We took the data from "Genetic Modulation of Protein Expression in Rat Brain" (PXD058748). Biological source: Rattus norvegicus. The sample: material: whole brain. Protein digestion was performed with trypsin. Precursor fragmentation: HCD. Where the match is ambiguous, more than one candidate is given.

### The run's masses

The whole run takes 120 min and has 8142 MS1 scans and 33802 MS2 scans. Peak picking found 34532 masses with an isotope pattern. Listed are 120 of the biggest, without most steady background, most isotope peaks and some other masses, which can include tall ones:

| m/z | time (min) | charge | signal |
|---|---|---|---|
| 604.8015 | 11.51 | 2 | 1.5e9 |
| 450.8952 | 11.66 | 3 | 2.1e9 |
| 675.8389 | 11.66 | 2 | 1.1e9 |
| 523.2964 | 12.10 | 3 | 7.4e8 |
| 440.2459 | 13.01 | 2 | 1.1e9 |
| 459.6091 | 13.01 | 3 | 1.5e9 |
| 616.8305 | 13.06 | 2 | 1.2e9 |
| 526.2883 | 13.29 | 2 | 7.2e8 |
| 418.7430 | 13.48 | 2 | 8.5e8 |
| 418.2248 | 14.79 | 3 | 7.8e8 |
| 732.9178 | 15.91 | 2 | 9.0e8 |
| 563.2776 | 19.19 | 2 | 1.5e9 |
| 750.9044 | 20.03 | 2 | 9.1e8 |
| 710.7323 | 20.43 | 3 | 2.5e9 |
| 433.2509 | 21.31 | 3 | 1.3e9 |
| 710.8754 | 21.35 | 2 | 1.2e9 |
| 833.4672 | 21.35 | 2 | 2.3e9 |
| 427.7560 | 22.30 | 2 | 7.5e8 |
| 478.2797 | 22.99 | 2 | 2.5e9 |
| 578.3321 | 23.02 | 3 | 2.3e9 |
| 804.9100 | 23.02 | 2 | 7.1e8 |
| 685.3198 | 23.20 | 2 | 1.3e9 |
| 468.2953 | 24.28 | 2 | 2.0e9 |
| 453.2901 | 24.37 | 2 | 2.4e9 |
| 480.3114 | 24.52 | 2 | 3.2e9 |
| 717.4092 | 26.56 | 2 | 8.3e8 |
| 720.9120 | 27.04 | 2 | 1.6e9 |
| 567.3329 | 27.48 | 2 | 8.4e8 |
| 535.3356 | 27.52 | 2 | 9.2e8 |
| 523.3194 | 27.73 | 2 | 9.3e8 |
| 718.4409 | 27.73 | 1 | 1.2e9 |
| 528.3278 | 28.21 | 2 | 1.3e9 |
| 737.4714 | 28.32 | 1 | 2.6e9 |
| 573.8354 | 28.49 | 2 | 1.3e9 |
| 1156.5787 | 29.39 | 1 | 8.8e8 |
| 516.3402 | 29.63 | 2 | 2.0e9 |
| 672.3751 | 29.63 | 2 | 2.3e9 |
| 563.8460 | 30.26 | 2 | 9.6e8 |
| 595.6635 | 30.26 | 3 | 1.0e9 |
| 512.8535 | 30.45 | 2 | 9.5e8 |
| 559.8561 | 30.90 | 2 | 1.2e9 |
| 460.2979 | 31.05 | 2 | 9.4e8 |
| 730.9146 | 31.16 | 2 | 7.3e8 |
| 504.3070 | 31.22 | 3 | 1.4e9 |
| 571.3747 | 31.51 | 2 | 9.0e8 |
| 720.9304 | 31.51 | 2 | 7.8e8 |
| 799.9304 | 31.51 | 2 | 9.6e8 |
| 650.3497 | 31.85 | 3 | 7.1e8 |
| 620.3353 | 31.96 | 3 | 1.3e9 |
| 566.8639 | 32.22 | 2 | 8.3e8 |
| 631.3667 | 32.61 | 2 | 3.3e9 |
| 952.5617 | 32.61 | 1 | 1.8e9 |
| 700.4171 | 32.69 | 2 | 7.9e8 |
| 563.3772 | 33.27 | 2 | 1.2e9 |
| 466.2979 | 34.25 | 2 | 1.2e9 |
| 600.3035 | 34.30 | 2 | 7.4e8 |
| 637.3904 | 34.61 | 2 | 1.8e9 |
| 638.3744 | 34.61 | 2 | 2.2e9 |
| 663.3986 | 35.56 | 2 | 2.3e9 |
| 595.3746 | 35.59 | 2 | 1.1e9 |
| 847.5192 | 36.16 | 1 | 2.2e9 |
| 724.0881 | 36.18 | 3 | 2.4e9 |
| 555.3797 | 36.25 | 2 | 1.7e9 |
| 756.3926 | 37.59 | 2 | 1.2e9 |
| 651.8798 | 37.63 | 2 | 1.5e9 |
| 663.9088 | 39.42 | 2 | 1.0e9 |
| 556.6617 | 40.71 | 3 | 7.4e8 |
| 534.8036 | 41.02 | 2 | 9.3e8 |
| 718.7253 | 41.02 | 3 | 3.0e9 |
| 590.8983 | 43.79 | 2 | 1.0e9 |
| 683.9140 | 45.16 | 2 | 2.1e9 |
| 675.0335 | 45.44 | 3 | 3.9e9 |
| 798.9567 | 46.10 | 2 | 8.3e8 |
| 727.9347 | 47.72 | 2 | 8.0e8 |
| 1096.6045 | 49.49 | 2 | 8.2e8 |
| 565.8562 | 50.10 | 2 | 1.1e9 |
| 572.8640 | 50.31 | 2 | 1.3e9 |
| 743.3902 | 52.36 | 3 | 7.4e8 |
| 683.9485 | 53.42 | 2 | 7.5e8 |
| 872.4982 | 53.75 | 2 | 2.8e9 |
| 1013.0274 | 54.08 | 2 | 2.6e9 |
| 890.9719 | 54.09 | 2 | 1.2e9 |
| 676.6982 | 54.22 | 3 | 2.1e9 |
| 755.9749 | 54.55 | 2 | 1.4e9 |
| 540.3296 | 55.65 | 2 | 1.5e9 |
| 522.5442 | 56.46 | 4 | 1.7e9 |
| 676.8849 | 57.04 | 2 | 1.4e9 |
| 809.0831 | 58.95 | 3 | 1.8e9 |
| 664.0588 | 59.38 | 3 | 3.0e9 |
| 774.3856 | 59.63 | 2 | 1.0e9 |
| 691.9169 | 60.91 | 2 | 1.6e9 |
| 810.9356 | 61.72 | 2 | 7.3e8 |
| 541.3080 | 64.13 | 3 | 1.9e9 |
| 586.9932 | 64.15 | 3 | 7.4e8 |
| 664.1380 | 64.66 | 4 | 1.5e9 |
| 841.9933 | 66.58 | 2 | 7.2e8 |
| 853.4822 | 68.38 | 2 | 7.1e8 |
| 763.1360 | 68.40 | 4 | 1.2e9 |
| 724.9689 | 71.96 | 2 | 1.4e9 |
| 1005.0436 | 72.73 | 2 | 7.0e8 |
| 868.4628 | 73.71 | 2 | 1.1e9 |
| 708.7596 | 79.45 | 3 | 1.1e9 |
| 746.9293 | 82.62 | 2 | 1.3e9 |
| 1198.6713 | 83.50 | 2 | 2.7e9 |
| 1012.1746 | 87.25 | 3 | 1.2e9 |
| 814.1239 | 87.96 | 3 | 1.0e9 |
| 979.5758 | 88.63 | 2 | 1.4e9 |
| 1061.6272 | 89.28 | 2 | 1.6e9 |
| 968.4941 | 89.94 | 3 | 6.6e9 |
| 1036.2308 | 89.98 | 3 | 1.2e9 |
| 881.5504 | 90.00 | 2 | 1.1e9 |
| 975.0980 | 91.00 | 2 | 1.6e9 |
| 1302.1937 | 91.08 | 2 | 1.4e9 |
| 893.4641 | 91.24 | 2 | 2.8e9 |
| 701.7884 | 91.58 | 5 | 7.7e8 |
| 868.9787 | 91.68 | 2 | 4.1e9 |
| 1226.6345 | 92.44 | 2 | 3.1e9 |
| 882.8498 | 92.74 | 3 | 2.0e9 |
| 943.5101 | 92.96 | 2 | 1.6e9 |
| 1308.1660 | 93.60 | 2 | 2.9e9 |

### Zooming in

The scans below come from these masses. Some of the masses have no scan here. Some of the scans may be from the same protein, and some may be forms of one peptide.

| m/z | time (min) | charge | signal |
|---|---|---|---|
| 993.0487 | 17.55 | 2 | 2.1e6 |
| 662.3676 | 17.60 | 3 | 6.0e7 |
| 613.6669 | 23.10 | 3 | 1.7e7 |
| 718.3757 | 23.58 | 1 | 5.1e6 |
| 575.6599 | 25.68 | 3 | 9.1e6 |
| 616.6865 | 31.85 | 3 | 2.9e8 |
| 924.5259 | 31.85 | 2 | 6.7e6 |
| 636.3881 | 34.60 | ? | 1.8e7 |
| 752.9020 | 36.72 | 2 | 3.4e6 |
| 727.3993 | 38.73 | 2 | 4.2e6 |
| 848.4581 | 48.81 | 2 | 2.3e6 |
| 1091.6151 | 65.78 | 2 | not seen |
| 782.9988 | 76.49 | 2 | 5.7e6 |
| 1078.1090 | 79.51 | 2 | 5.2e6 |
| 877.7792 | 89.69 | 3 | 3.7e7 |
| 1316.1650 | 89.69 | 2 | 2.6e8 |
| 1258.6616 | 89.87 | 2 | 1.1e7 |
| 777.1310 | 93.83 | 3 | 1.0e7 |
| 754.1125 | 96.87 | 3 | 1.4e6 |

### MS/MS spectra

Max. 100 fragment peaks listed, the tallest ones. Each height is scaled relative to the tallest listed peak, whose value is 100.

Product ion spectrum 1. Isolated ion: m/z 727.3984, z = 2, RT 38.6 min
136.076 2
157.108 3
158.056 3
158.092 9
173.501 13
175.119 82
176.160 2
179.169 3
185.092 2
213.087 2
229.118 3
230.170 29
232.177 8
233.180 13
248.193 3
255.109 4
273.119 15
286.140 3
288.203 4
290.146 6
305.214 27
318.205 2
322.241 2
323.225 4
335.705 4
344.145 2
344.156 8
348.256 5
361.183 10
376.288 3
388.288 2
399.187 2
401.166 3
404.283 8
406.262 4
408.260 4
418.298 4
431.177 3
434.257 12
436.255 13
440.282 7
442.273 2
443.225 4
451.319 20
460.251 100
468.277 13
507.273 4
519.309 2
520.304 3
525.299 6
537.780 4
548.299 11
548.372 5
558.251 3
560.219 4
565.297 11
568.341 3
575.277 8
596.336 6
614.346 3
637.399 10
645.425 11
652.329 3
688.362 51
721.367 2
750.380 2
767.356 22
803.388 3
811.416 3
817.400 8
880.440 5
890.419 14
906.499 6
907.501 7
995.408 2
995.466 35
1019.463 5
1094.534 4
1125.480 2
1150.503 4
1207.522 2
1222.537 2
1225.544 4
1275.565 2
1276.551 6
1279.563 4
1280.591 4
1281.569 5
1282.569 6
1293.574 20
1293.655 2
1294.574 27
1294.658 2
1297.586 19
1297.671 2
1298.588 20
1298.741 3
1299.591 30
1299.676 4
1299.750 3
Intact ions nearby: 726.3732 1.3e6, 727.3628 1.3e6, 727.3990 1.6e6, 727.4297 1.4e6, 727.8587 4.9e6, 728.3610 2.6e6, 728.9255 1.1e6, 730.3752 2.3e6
Ion assignments: y1 +K[TMTpro] 451.319 | y2 +W 637.399 | y5 +PGD 906.499 | b1 +[TMTpro]-E 434.257 | b2 +N 548.299 | b5 +PGD 817.400 | a1 406.262 | a2 520.304 | cleaved tag 305.214 | y5+i 907.501
Peptide call: [TMTpro]-ENPGDWK[TMTpro], probable
From: Rho GTPase activating protein 25 (Arhgap25, A0A8I6A5M6)
Probable second peptide in the scan: [TMTpro]-MESDLDVADR, charge 2, m/z 727.86; its peaks: y1 175.119 | y2 290.146 | y3 361.183 | y4 460.251 | b2 565.297 | y5 575.277 | b3 652.329 | y6 688.362 | b4 767.356 | y7 803.388 | b5 880.440 | y8 890.419 | b6 995.466 | y9 1019.463 | b7 1094.534 | b9 1280.591

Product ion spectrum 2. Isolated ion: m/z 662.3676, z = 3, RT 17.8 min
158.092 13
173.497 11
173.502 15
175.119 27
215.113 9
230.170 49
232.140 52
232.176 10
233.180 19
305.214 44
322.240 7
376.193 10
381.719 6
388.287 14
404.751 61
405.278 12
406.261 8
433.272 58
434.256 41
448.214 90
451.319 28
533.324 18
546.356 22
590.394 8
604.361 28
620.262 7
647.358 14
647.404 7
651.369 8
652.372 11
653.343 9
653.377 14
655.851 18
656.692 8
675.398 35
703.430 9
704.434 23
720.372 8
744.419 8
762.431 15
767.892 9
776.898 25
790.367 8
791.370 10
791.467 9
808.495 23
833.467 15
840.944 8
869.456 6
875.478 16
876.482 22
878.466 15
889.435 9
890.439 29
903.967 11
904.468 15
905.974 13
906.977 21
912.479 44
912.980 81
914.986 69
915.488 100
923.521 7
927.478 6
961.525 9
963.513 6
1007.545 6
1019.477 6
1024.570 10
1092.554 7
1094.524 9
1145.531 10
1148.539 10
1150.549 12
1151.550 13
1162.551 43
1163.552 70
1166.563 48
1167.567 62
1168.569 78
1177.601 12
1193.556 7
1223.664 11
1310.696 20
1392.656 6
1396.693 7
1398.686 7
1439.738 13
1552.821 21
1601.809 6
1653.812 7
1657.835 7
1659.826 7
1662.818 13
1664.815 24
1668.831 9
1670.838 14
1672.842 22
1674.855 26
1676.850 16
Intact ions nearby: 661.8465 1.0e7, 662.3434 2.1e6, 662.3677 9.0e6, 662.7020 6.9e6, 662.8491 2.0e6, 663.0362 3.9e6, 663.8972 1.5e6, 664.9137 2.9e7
Ion assignments: y1 +K[TMTpro] 451.319 | y4 +SNR 808.495 | y4^2 404.751 | y5 +D 923.521 | y6 +T 1024.570 | y8 +AQ 1223.664 | y9 +S 1310.696 | y9^2 655.851 | y10 +E 1439.738 | y10^2 720.372 | y11 +L 1552.821 | b1 +[TMTpro]-Q 433.272 | b2 +L 546.356 | b3 +E 675.398 | b4 +S 762.431 | b5 +A 833.467 | b6 +Q 961.525 | b8 +TD 1177.601 | b11^2 +SNR 767.892 | y2-NH3 590.394 | y3-NH3 704.434 | y4-NH3 791.467 | y6-NH3 1007.545 | b4-H2O 744.419 | a1 405.278 | a3 647.404 | parent-NH3^3 656.692 | cleaved tag 305.214
Peptide call: [TMTpro]-QLESAQTDSNRK[TMTpro], secure
From: Kinesin heavy chain isoform 5C (Kif5c, P56536)
Probable second peptide in the scan: [TMTpro]-EVAVGDSEGR, charge 2, m/z 661.85; its peaks: y1 175.119 | y2 232.140 | y4 448.214 | b2 533.324 | b3 604.361 | y6 620.262 | b4 703.430 | y8 790.367 | b6 875.478 | y9 889.435

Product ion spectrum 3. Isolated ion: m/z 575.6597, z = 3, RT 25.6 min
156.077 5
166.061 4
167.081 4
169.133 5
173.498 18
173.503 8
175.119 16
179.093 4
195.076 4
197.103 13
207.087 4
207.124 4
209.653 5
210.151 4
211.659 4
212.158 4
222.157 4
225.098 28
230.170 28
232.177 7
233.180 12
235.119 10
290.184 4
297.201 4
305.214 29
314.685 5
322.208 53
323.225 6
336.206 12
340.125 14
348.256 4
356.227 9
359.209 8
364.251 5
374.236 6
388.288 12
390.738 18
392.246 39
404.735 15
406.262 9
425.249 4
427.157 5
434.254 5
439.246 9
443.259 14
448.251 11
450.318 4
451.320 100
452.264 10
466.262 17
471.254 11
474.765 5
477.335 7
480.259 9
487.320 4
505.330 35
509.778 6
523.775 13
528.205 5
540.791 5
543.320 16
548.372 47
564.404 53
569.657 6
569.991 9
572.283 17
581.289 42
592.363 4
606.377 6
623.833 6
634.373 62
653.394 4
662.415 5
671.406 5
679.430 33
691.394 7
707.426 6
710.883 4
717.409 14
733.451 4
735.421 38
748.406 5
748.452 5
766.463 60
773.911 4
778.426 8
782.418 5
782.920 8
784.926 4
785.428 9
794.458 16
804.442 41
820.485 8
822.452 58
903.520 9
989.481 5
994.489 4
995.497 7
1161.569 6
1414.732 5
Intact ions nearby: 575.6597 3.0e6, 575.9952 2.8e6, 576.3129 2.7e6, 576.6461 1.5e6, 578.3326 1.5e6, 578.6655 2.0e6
Ion assignments: y1 +K[TMTpro] 451.320 | y2 +I 564.404 | y3 +D 679.430 | y4 +S 766.463 | y5 +H 903.520 | y5^2 452.264 | b1 +[TMTpro]-S 392.246 | b2 +L 505.330 | b3 +E 634.373 | b4 +T 735.421 | b5 +S 822.452 | b6^2 +H 480.259 | b7^2 +S 523.775 | b8 +D 1161.569 | b8^2 581.289 | y4-H2O 748.452 | y5-H2O^2 443.259 | b2-H2O 487.320 | b4-H2O 717.409 | b5-H2O 804.442 | b6-H2O^2 471.254 | b8-H2O^2 572.283 | a1 364.251 | a2 477.335 | a3 606.377 | a4 707.426 | a5 794.458 | parent-H2O^3 569.657 | SH-CO internal 197.103 | SH-H2O internal 207.087 | SH internal 225.098 | HSD internal 340.125 | SHSD internal 427.157 | cleaved tag 305.214 | parent-H2O^3+i 569.991
Peptide call: [TMTpro]-SLETSHSDIK[TMTpro], secure
From: Leukemia inhibitory factor receptor (Lifr, O70535)

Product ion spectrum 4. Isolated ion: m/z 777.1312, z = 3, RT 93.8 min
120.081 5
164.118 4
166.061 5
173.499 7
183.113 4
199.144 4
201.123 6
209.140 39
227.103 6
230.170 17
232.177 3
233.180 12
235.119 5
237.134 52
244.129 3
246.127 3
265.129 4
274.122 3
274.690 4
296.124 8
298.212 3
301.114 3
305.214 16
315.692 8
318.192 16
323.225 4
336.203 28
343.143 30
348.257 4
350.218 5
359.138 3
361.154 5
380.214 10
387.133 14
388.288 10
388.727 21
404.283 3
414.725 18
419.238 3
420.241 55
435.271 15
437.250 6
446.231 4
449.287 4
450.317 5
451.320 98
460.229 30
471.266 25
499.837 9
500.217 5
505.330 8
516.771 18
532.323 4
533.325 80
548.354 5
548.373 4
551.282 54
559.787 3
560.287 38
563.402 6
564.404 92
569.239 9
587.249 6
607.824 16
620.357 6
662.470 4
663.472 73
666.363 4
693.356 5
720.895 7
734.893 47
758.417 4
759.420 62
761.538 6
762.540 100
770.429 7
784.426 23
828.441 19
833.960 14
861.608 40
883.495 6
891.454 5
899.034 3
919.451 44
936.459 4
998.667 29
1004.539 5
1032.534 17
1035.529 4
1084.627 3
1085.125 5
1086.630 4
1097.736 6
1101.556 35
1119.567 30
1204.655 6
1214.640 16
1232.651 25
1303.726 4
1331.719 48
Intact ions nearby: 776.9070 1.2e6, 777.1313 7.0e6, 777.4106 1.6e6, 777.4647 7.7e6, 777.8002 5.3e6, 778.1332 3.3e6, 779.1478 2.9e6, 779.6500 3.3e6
Ion assignments: y1 +K[TMTpro] 451.320 | y2 +L 564.404 | y3 +V 663.472 | y4 +V 762.540 | y5 +V 861.608 | y6 +H 998.667 | y6^2 499.837 | y7 +V 1097.736 | y13^2 899.034 | b1 +[TMTpro]-D 420.241 | b2 +L 533.325 | b4 +PE 759.420 | b5 +C[Carbamidomethyl] 919.451 | b6 +I 1032.534 | b7 +S 1119.567 | b8 +L 1232.651 | b9 +V 1331.719 | b10^2 +H 734.893 | b11^2 +V 784.426 | b12^2 +V 833.960 | b13^2 +V 883.495 | b7-H2O 1101.556 | b8-H2O 1214.640 | a2 505.330 | a5 891.454 | a6 1004.539 | a8 1204.655 | a9 1303.726 | IS-H2O internal 183.113 | VV internal 199.144 | IS internal 201.123 | VH-CO internal 209.140 | PE internal 227.103 | VH internal 237.134 | C[Carbamidomethyl]I-CO internal 246.127 | C[Carbamidomethyl]I internal 274.122 | VVV internal 298.212 | VHV internal 336.203 | C[Carbamidomethyl]IS-H2O internal 343.143 | LVH internal 350.218 | C[Carbamidomethyl]IS internal 361.154 | PEC[Carbamidomethyl] internal 387.133 | VHVV internal 435.271 | SLVH internal 437.250 | LVHV internal 449.287 | LPEC[Carbamidomethyl] internal 500.217 | PEC[Carbamidomethyl]IS internal 587.249 | cleaved tag 305.214
Peptide call: [TMTpro]-DLPEC[Carbamidomethyl]ISLVHVVVLK[TMTpro], secure
From: Rho guanine nucleotide exchange factor 33 (Arhgef33, A0ABK0L5X8)

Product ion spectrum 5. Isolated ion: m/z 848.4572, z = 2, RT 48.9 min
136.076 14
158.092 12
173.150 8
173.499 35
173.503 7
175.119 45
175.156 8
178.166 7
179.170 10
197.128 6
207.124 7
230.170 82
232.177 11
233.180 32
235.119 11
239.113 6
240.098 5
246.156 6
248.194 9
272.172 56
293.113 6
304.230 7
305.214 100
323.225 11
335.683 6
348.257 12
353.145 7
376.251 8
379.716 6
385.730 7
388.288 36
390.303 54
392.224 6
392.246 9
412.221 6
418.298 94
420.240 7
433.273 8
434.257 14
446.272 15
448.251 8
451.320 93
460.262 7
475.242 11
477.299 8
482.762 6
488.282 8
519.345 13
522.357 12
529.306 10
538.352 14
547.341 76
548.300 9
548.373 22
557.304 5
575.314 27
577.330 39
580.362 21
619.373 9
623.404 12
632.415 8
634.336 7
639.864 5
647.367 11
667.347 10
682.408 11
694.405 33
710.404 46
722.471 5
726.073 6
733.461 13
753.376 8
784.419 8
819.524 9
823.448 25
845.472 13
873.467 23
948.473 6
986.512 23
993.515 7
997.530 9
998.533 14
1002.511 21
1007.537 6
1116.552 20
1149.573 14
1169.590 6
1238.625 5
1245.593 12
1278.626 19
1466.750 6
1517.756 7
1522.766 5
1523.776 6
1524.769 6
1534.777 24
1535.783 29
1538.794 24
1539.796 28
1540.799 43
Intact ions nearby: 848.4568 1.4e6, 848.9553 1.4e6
Ion assignments: y1 +K[TMTpro] 451.320 | y2 +E 580.362 | y3 +N 694.405 | y4 +E 823.448 | y5 +Y 986.512 | y6 +Y 1149.573 | y7 +E 1278.626 | b1 +[TMTpro]-L 418.298 | b2 +E 547.341 | b3 +Y 710.404 | b4 +Y 873.467 | b5 +E 1002.511 | b6 +N 1116.552 | b7 +E 1245.593 | a1 390.303 | a2 519.345 | a3 682.408 | a4 845.472 | imm(Y) 136.076 | cleaved tag 305.214
Peptide call: [TMTpro]-LEYYENEK[TMTpro], secure
From: Insulin receptor substrate 1 (Irs1, P35570)

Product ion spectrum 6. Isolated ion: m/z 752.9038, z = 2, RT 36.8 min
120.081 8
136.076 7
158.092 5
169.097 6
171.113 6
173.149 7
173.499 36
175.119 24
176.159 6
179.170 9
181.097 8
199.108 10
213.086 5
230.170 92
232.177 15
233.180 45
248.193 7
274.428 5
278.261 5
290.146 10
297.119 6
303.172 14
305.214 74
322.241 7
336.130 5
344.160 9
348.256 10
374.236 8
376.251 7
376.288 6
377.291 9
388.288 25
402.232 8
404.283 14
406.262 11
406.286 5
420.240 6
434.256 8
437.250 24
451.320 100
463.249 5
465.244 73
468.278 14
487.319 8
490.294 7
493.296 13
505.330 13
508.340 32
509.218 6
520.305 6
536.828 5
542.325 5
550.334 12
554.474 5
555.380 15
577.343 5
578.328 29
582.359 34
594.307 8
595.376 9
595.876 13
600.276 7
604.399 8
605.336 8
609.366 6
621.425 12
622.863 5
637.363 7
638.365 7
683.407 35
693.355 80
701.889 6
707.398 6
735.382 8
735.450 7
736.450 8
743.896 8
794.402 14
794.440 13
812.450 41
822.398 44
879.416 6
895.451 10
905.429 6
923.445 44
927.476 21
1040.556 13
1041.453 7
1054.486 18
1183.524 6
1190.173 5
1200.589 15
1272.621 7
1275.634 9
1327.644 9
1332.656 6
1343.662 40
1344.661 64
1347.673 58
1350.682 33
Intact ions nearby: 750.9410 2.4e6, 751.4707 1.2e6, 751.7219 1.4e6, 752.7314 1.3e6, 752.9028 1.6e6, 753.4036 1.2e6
Ion assignments: y1 +K[TMTpro] 451.320 | y2 +M 582.359 | y3 +T 683.407 | y4 +E 812.450 | y5 +D 927.476 | y6 +I 1040.556 | b1 +[TMTpro]-C[Carbamidomethyl] 465.244 | b2 +I 578.328 | b3 +D 693.355 | b4 +E 822.398 | b5 +T 923.445 | b6 +M 1054.486 | y4-H2O 794.440 | b5-H2O 905.429 | a1 437.250 | a2 550.334 | a4 794.402 | a5 895.451 | parent-H2O^2 743.896 | cleaved tag 305.214
Peptide call: [TMTpro]-C[Carbamidomethyl]IDETMK[TMTpro], secure
From: Ras GTPase-activating protein 3 (Rasa3, Q9QYJ2)

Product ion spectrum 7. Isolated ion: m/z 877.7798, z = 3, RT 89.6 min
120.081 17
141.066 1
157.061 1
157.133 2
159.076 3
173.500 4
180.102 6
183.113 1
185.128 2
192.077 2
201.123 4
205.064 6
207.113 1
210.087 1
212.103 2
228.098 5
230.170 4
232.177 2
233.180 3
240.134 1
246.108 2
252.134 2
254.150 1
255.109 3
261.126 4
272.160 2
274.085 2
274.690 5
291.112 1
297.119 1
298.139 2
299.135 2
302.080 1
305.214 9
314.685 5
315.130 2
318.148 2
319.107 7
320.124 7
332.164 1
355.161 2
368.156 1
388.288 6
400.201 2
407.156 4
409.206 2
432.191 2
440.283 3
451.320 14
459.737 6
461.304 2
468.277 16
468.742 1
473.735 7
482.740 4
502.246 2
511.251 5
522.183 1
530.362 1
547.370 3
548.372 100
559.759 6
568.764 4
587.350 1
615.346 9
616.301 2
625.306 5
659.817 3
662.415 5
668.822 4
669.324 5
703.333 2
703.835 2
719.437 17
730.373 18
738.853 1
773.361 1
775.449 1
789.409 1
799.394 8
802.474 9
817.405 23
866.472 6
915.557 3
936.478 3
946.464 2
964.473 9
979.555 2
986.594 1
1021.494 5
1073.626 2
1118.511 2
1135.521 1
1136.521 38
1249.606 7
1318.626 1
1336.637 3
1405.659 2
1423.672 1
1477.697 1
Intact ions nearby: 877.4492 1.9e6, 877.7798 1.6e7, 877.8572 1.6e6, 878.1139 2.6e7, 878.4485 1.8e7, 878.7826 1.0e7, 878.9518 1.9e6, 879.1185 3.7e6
Ion assignments: y1 +K[TMTpro] 451.320 | y2 +P 548.372 | y2^2 274.690 | y3 +N 662.415 | y4 +G 719.437 | y5 +M[Oxidation] 866.472 | y6 +I 979.555 | b1 +[TMTpro]-Y 468.277 | b2 +F 615.346 | b3 +D 730.373 | b4 +S 817.405 | b5 +F 964.473 | b6 +G 1021.494 | b7 +D 1136.521 | b8 +L 1249.606 | b9 +S 1336.637 | b10 +S 1423.672 | y2-H2O 530.362 | y5-CH4SO 802.474 | y6-CH4SO 915.557 | y7-CH4SO 986.594 | y8-CH4SO 1073.626 | b4-H2O 799.394 | b5-H2O 946.464 | b7-H2O 1118.511 | b9-H2O 1318.626 | b10-H2O 1405.659 | a1 440.283 | a2 587.350 | a4 789.409 | a5 936.478 | SA-H2O internal 141.066 | AI-CO internal 157.133 | SA internal 159.076 | LS-H2O internal 183.113 | AI internal 185.128 | LS internal 201.123 | M[Oxidation]G internal 205.064 | NP internal 212.103 | SSA-H2O internal 228.098 | SSA internal 246.108 | SAI-H2O internal 254.150 | IM[Oxidation] internal 261.126 | SAI internal 272.160 | IM[Oxidation]G internal 318.148 | M[Oxidation]GN internal 319.107 | FGD internal 320.124 | AIM[Oxidation] internal 332.164 | DSFG internal 407.156 | IM[Oxidation]GN internal 432.191 | imm(F) 120.081 | cleaved tag 305.214
Peptide call: [TMTpro]-YFDSFGDLSSASAIM[Oxidation]GNPK[TMTpro], secure
From: Hemoglobin subunit beta-1 (Hbb, P02091) (or a close relative)

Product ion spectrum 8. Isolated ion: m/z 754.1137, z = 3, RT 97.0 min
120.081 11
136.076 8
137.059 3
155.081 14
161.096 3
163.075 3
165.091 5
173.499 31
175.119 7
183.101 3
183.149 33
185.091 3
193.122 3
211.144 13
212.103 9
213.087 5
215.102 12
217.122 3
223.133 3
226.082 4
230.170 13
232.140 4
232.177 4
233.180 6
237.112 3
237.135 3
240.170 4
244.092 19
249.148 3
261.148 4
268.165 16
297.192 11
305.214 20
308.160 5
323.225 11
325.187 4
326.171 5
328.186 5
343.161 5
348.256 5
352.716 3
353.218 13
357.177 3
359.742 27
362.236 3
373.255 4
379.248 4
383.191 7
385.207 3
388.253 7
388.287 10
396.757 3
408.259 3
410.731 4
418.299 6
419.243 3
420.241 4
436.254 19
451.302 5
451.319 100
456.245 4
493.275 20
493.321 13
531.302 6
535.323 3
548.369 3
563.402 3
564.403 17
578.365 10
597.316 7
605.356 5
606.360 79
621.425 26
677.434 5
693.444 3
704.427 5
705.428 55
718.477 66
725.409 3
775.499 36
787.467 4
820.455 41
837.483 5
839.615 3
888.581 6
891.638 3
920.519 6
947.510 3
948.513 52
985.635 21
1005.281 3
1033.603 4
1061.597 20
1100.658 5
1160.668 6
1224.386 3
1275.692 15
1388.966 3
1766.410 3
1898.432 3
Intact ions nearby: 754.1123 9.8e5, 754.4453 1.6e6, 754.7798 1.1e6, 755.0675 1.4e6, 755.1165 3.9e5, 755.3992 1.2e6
Ion assignments: y1 +K[TMTpro] 451.319 | y2 +I 564.403 | y3 +G 621.425 | y4 +P 718.477 | y4^2 359.742 | y5 +G 775.499 | y5^2 388.253 | y6 +L 888.581 | y7 +P 985.635 | y7^2 493.321 | y8 +D 1100.658 | b1 +[TMTpro]-M 436.254 | b2 +G 493.275 | b3 +L 606.360 | b4 +V 705.428 | b5 +D 820.455 | b6 +Q 948.513 | b7 +L 1061.597 | b8 +V 1160.668 | b9 +D 1275.692 | a1 408.259 | a3 578.365 | a4 677.434 | a6 920.519 | a7 1033.603 | GP internal 155.081 | PL-CO internal 183.149 | DP-CO internal 185.091 | PL internal 211.144 | GPG internal 212.103 | DP internal 213.087 | VD internal 215.102 | DQ internal 244.092 | PLG internal 268.165 | LGPG internal 325.187 | DPL internal 326.171 | LVD internal 328.186 | VDQ internal 343.161 | DQL internal 357.177 | DPLG internal 383.191 | GLVD internal 385.207 | LVDQ internal 456.245 | PLGPGI internal 535.323 | cleaved tag 305.214
Peptide call: [TMTpro]-MGLVDQLVDPLGPGIK[TMTpro], secure
From: Trifunctional enzyme subunit alpha, mitochondrial (Hadha, Q64428)

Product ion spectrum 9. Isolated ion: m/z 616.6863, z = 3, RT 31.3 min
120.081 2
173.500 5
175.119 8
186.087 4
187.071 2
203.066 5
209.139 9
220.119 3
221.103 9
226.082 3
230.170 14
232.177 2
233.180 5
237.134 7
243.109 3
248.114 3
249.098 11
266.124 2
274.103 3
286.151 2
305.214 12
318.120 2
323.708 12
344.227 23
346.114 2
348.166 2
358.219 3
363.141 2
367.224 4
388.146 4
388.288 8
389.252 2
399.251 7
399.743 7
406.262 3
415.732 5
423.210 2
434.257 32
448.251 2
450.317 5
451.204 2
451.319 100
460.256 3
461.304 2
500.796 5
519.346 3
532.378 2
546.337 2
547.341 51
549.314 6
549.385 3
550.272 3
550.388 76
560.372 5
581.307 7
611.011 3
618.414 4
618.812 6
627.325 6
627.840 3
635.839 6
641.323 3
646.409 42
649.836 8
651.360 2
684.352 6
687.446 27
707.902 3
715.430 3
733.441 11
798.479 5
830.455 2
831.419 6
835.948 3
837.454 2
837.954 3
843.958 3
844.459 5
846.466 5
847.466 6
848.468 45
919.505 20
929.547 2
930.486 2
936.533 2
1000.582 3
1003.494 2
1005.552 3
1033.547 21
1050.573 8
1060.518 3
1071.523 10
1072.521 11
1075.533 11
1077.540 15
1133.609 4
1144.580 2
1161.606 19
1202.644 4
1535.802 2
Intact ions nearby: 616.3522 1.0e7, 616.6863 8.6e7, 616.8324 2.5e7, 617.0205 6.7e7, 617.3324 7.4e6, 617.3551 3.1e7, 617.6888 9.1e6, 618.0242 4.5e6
Ion assignments: y1 +K[TMTpro] 451.319 | y2 +V 550.388 | y3 +H 687.446 | y3^2 344.227 | y5 +NQ 929.547 | y6 +A 1000.582 | y6^2 500.796 | y8 +SD 1202.644 | y9^2 +V 651.360 | y10^2 +L 707.902 | b1 +[TMTpro]-E 434.257 | b2 +L 547.341 | b3 +V 646.409 | b4 +S 733.441 | b5 +D 848.468 | b6 +A 919.505 | b7 +N 1033.547 | b8 +Q 1161.606 | b9^2 +H 649.836 | y2-H2O 532.378 | y4-NH3 798.479 | y4-NH3^2 399.743 | b4-H2O 715.430 | b5-H2O 830.455 | b8-NH3 1144.580 | b9-NH3^2 641.323 | a1 406.262 | a2 519.346 | a3 618.414 | a7 1005.552 | a8 1133.609 | parent-NH3^3 611.011 | AN internal 186.087 | DA internal 187.071 | SD internal 203.066 | HV-CO internal 209.139 | HV internal 237.134 | NQ internal 243.109 | QH internal 266.124 | SDA internal 274.103 | SDAN internal 388.146 | ANQH internal 451.204 | cleaved tag 305.214
Peptide call: [TMTpro]-ELVSDANQHVK[TMTpro], secure
From: Protein phosphatase 2 scaffold subunit A alpha (Ppp2r1a, A0ABK0M661)

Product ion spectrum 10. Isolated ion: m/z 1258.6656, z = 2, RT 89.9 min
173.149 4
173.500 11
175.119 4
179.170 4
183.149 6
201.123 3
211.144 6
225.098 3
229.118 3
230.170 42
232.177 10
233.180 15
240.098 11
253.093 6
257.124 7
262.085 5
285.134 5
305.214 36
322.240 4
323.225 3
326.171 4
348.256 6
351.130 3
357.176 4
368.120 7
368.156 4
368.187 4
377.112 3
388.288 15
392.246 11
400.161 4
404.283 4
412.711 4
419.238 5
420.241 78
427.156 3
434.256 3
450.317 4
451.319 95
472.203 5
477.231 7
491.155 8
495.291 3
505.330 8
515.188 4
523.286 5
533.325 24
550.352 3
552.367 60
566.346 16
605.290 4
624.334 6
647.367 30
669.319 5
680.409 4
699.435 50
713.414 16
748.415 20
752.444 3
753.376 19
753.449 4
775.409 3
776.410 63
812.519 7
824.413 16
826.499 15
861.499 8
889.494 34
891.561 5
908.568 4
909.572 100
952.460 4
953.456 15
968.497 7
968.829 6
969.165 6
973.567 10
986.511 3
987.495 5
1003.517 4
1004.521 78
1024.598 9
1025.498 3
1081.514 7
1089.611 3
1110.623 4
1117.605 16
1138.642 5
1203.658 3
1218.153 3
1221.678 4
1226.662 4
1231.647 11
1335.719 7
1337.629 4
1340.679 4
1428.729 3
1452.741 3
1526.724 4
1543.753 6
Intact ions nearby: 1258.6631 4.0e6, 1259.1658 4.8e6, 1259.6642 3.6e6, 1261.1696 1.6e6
Ion assignments: y1 +K[TMTpro] 451.319 | y2 +T 552.367 | y3 +F 699.435 | y4 +L 812.519 | y5 +P 909.572 | y6 +D 1024.598 | y7 +N 1138.642 | b1 +[TMTpro]-D 420.241 | b2 +I 533.325 | b3 +N 647.367 | b4 +E 776.410 | b5 +I 889.494 | b6 +D 1004.521 | b7 +I 1117.605 | b8 +N 1231.647 | y5-H2O 891.561 | y8-CH4SO 1221.678 | y9-CH4SO 1335.719 | b6-H2O 986.511 | b6-NH3 987.495 | b10-CH4SO 1428.729 | b11-CH4SO 1543.753 | a1 392.246 | a2 505.330 | a4 748.415 | a5 861.499 | a7 1089.611 | a8 1203.658 | parent-CH4SO^2 1226.662 | PL-CO internal 183.149 | ID-CO internal 201.123 | PL internal 211.144 | ID internal 229.118 | NM[Oxidation] internal 262.085 | DPL internal 326.171 | INE internal 357.176 | M[Oxidation]ND internal 377.112 | NEID internal 472.203 | NM[Oxidation]ND internal 491.155 | cleaved tag 305.214
Peptide call: [TMTpro]-DINEIDINM[Oxidation]NDPLFTK[TMTpro], secure
From: Neuroendocrine convertase 2 (Pcsk2, P28841)

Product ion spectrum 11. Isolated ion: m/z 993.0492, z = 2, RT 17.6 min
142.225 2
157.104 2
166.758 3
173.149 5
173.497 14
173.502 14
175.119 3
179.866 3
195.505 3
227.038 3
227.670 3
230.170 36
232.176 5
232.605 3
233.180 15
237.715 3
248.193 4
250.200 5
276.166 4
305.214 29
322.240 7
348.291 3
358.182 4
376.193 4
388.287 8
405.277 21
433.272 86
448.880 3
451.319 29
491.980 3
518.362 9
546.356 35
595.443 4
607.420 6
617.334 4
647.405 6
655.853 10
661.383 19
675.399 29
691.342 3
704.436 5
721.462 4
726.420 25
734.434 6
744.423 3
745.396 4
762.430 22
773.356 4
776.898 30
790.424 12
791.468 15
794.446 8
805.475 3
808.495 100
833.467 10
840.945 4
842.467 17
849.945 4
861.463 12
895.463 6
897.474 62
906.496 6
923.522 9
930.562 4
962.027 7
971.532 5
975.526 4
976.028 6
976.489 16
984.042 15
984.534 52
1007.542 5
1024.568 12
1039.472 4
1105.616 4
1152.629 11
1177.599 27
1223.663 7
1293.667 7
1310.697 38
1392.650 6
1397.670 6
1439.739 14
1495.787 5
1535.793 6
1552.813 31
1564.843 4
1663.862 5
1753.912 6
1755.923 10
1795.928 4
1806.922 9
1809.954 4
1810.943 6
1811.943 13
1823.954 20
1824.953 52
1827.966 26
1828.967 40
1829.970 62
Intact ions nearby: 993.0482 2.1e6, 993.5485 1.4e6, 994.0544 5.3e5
The same neutral mass as scan 2, in a different charge state and at about the same time. The peaks in common include scan 2's y4, y5, y6, y8, y9, y9^2, y10 and y11.
Ion assignments: y1 +K[TMTpro] 451.319 | y2 +R 607.420 | y3 +N 721.462 | y4 +S 808.495 | y5 +D 923.522 | y6 +T 1024.568 | y7 +Q 1152.629 | y8 +A 1223.663 | y9 +S 1310.697 | y9^2 655.853 | y10 +E 1439.739 | y11 +L 1552.813 | b1 +[TMTpro]-Q 433.272 | b2 +L 546.356 | b3 +E 675.399 | b4 +S 762.430 | b5 +A 833.467 | b8 +QTD 1177.599 | y3-NH3 704.436 | y4-NH3 791.468 | y5-NH3 906.496 | y6-NH3 1007.542 | y9-NH3 1293.667 | y11-NH3 1535.793 | b4-H2O 744.423 | a1 405.277 | a2 518.362 | a3 647.405 | a4 734.434 | a5 805.475 | parent-H2O^2 984.042 | parent-NH3^2 984.534 | SNR internal 358.182 | cleaved tag 305.214
Peptide call: [TMTpro]-QLESAQTDSNRK[TMTpro], secure
From: Kinesin heavy chain isoform 5C (Kif5c, P56536)

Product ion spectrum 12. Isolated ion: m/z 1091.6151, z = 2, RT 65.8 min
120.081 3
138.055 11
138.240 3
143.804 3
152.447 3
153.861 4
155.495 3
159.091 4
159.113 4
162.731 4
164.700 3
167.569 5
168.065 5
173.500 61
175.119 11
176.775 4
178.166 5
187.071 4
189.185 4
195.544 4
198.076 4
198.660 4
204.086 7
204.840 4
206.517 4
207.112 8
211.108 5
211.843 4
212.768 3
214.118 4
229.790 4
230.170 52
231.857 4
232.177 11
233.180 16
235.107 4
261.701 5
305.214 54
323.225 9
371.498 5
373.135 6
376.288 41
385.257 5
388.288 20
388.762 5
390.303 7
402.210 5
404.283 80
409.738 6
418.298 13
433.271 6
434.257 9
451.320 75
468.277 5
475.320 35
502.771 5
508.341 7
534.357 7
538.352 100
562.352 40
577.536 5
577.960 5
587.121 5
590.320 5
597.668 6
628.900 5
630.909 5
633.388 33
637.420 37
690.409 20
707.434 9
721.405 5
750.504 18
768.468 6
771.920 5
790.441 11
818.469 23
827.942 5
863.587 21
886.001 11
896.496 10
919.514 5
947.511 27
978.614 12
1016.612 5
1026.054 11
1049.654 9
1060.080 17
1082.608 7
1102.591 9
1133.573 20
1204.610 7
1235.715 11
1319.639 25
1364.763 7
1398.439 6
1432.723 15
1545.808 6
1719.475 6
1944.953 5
Ion assignments: y1 +K[TMTpro] 451.320 | y2 +S 538.352 | y3 +V 637.420 | y4 +L 750.504 | y5 +L 863.587 | y6 +D 978.614 | y7 +A 1049.654 | y9 +GE 1235.715 | y10 +E 1364.763 | b1 +[TMTpro]-V 404.283 | b2 +A 475.320 | b3 +S 562.352 | b4 +A 633.388 | b5 +G 690.409 | b6 +Q 818.469 | b7 +E 947.511 | b9 +GE 1133.573 | b10 +A 1204.610 | b11 +D 1319.639 | b12 +L 1432.723 | b13 +L 1545.808 | a1 376.288 | a3 534.357 | a7 919.514 | parent-H2O^2 1082.608 | EG internal 187.071 | GEAD internal 373.135 | cleaved tag 305.214
Peptide call: [TMTpro]-VASAGQEGEADLLVSK[TMTpro], secure
From: Carnosine synthase 1 (Carns1, A0ABK0L9C0)

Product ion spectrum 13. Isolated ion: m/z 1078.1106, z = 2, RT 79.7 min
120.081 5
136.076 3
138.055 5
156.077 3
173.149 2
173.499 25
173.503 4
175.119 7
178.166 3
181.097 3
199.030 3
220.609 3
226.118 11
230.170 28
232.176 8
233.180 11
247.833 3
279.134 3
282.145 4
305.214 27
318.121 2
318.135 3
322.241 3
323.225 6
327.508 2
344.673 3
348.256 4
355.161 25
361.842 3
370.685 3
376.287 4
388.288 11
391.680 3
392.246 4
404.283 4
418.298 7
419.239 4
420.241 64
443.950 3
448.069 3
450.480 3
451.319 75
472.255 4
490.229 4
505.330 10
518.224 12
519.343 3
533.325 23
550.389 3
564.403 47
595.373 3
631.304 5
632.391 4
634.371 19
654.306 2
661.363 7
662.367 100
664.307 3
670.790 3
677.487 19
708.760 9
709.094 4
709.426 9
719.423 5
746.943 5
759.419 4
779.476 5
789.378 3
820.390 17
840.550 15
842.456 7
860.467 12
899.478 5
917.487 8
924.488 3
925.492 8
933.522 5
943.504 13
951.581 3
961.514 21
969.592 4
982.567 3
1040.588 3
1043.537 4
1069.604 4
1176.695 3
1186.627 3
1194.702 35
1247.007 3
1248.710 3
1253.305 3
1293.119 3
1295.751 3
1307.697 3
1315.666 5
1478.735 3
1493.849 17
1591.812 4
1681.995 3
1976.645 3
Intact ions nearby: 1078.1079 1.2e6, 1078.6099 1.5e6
Ion assignments: y1 +K[TMTpro] 451.319 | y2 +L 564.403 | y3 +I 677.487 | y4 +Y 840.550 | y5 +E 969.592 | y7 +PQ 1194.702 | y8 +T 1295.751 | y10 +PT 1493.849 | b1 +[TMTpro]-D 420.241 | b2 +L 533.325 | b3 +E 662.367 | b4 +P 759.419 | b5 +T 860.467 | b6 +T 961.514 | b8 +PQ 1186.627 | b9 +E 1315.666 | b10 +Y 1478.735 | b11 +I 1591.812 | y5-H2O 951.581 | y7-H2O 1176.695 | b5-H2O 842.456 | b6-H2O 943.504 | a1 392.246 | a2 505.330 | a3 634.371 | a6 933.522 | parent-NH3^2 1069.604 | PQ internal 226.118 | PQE internal 355.161 | PQEY internal 518.224 | PQEYI internal 631.304 | PTTPQE internal 654.306 | imm(Y) 136.076 | cleaved tag 305.214
Peptide call: [TMTpro]-DLEPTTPQEYILK[TMTpro], secure
From: Intraflagellar transport protein 56 (Ift56, Q5U2N8)

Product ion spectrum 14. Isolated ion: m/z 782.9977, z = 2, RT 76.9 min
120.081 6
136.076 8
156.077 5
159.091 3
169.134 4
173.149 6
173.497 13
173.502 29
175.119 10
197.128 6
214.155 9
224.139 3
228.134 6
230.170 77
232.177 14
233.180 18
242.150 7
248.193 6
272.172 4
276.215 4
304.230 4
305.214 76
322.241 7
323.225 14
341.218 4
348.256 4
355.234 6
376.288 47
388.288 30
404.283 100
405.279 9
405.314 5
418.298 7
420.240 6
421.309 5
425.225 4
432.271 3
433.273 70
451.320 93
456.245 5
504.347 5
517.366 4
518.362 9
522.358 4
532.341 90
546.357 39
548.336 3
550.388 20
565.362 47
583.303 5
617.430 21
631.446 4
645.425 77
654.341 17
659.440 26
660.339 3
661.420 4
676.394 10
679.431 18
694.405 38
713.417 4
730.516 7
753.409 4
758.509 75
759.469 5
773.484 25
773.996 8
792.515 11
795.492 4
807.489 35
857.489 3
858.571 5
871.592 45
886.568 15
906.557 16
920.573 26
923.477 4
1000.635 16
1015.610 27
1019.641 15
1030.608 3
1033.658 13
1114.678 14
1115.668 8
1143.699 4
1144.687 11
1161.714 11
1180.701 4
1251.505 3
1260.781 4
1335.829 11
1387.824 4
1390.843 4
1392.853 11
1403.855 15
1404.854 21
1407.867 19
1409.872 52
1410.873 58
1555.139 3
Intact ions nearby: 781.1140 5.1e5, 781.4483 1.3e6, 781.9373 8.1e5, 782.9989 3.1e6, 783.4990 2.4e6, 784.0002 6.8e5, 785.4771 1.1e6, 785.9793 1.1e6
Ion assignments: y1 +K[TMTpro] 451.320 | y2 +N 565.362 | y3 +E 694.405 | y4 +I 807.489 | y5 +L 920.573 | y6 +I 1033.658 | y7 +Q 1161.714 | b1 +[TMTpro]-V 404.283 | b2 +Q 532.341 | b3 +I 645.425 | b4 +L 758.509 | b5 +I 871.592 | b6 +E 1000.635 | b7 +N 1114.678 | y2-NH3 548.336 | y3-H2O 676.394 | y7-H2O 1143.699 | y7-NH3 1144.687 | a1 376.288 | a2 504.347 | a3 617.430 | a4 730.516 | parent-H2O^2 773.996 | QI-CO internal 214.155 | QI internal 242.150 | QIL internal 355.234 | cleaved tag 305.214
Peptide call: [TMTpro]-VQILIENK[TMTpro], uncertain; alternatively [TMTpro]-VQILLENK[TMTpro], uncertain
Mass alone cannot separate the I and L versions.
From: Ankyrin repeat domain containing 50 (Ankrd50, F1LWB9)

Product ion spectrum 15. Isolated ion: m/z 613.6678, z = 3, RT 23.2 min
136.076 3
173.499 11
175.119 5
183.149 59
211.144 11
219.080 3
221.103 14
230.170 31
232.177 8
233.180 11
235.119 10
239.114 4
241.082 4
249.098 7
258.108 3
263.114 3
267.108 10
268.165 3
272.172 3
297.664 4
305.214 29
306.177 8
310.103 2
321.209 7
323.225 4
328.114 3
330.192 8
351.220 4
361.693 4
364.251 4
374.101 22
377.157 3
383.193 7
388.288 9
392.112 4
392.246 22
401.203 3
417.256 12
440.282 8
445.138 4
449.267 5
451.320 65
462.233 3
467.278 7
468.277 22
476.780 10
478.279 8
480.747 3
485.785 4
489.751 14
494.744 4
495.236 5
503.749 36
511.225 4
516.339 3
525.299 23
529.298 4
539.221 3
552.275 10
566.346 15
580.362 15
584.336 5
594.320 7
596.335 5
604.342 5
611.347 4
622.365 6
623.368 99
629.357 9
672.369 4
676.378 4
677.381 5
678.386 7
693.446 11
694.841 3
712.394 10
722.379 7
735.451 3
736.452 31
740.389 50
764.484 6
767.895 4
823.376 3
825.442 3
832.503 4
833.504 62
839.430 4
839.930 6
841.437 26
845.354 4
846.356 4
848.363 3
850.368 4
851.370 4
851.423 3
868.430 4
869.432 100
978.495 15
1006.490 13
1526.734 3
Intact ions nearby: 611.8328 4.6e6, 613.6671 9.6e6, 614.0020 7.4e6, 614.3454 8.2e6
Ion assignments: y1 +K[TMTpro] 451.320 | y2 +D 566.346 | y3 +G 623.368 | y4 +I 736.452 | y5 +P 833.504 | y5^2 417.256 | y6^2 +H 485.785 | b1 +[TMTpro]-Y 468.277 | b2 +G 525.299 | b4 +SQ 740.389 | b5 +E 869.432 | b6 +H 1006.490 | b6^2 503.749 | b7^2 +P 552.275 | b10^2 +IGD 694.841 | y6-H2O^2 476.780 | b3-H2O 594.320 | b4-H2O 722.379 | b5-H2O 851.423 | b6-H2O^2 494.744 | b6-NH3^2 495.236 | a1 440.282 | a3 584.336 | a4 712.394 | a5 841.437 | a6 978.495 | PI-CO internal 183.149 | PI internal 211.144 | HP internal 235.119 | EH-CO internal 239.114 | EH-H2O internal 249.098 | QE internal 258.108 | EH internal 267.108 | PIG internal 268.165 | PIGD internal 383.193 | imm(Y) 136.076 | cleaved tag 305.214
Peptide call: [TMTpro]-YGSQEHPIGDK[TMTpro], secure
From: Ras GTPase-activating protein 3 (Rasa3, Q9QYJ2)

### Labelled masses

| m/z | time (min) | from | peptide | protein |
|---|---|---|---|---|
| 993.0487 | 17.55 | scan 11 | [TMTpro]-QLESAQTDSNRK[TMTpro] | Kif5c |
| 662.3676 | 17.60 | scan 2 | [TMTpro]-QLESAQTDSNRK[TMTpro] | Kif5c |
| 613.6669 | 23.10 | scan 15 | [TMTpro]-YGSQEHPIGDK[TMTpro] | Rasa3 |
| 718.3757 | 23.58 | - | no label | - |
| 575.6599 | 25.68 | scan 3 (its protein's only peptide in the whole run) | [TMTpro]-SLETSHSDIK[TMTpro] | Lifr (rests on one peptide) |
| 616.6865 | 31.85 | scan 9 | [TMTpro]-ELVSDANQHVK[TMTpro] | Ppp2r1a |
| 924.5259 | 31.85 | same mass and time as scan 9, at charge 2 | [TMTpro]-ELVSDANQHVK[TMTpro] | Ppp2r1a |
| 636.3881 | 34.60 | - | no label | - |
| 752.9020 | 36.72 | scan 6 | [TMTpro]-C[Carbamidomethyl]IDETMK[TMTpro] | Rasa3 |
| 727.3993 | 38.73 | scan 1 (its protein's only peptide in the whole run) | [TMTpro]-ENPGDWK[TMTpro] | Arhgap25 (rests on one peptide) |
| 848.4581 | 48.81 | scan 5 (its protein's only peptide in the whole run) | [TMTpro]-LEYYENEK[TMTpro] | Irs1 (rests on one peptide) |
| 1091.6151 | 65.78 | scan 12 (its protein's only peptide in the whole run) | [TMTpro]-VASAGQEGEADLLVSK[TMTpro] | Carns1 (rests on one peptide) |
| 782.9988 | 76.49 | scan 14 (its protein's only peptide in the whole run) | [TMTpro]-VQILIENK[TMTpro] (I or L uncertain) | Ankrd50 (rests on one peptide) |
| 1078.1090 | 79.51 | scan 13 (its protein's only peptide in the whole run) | [TMTpro]-DLEPTTPQEYILK[TMTpro] | Ift56 (rests on one peptide) |
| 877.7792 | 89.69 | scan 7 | [TMTpro]-YFDSFGDLSSASAIM[Oxidation]GNPK[TMTpro] | Hbb (or a close relative) |
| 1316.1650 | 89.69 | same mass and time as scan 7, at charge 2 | [TMTpro]-YFDSFGDLSSASAIM[Oxidation]GNPK[TMTpro] | Hbb (or a close relative) |
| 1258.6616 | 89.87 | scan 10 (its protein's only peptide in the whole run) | [TMTpro]-DINEIDINM[Oxidation]NDPLFTK[TMTpro] | Pcsk2 (rests on one peptide) |
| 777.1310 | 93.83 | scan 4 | [TMTpro]-DLPEC[Carbamidomethyl]ISLVHVVVLK[TMTpro] | Arhgef33 |
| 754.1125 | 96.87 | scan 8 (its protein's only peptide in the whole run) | [TMTpro]-MGLVDQLVDPLGPGIK[TMTpro] | Hadha (rests on one peptide) |

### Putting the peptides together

- Scans 6 and 15: 2 peptides of Ras GTPase-activating protein 3 (Rasa3, Q9QYJ2). These scans cover residues 379-385 and 807-817 of its 834 residues.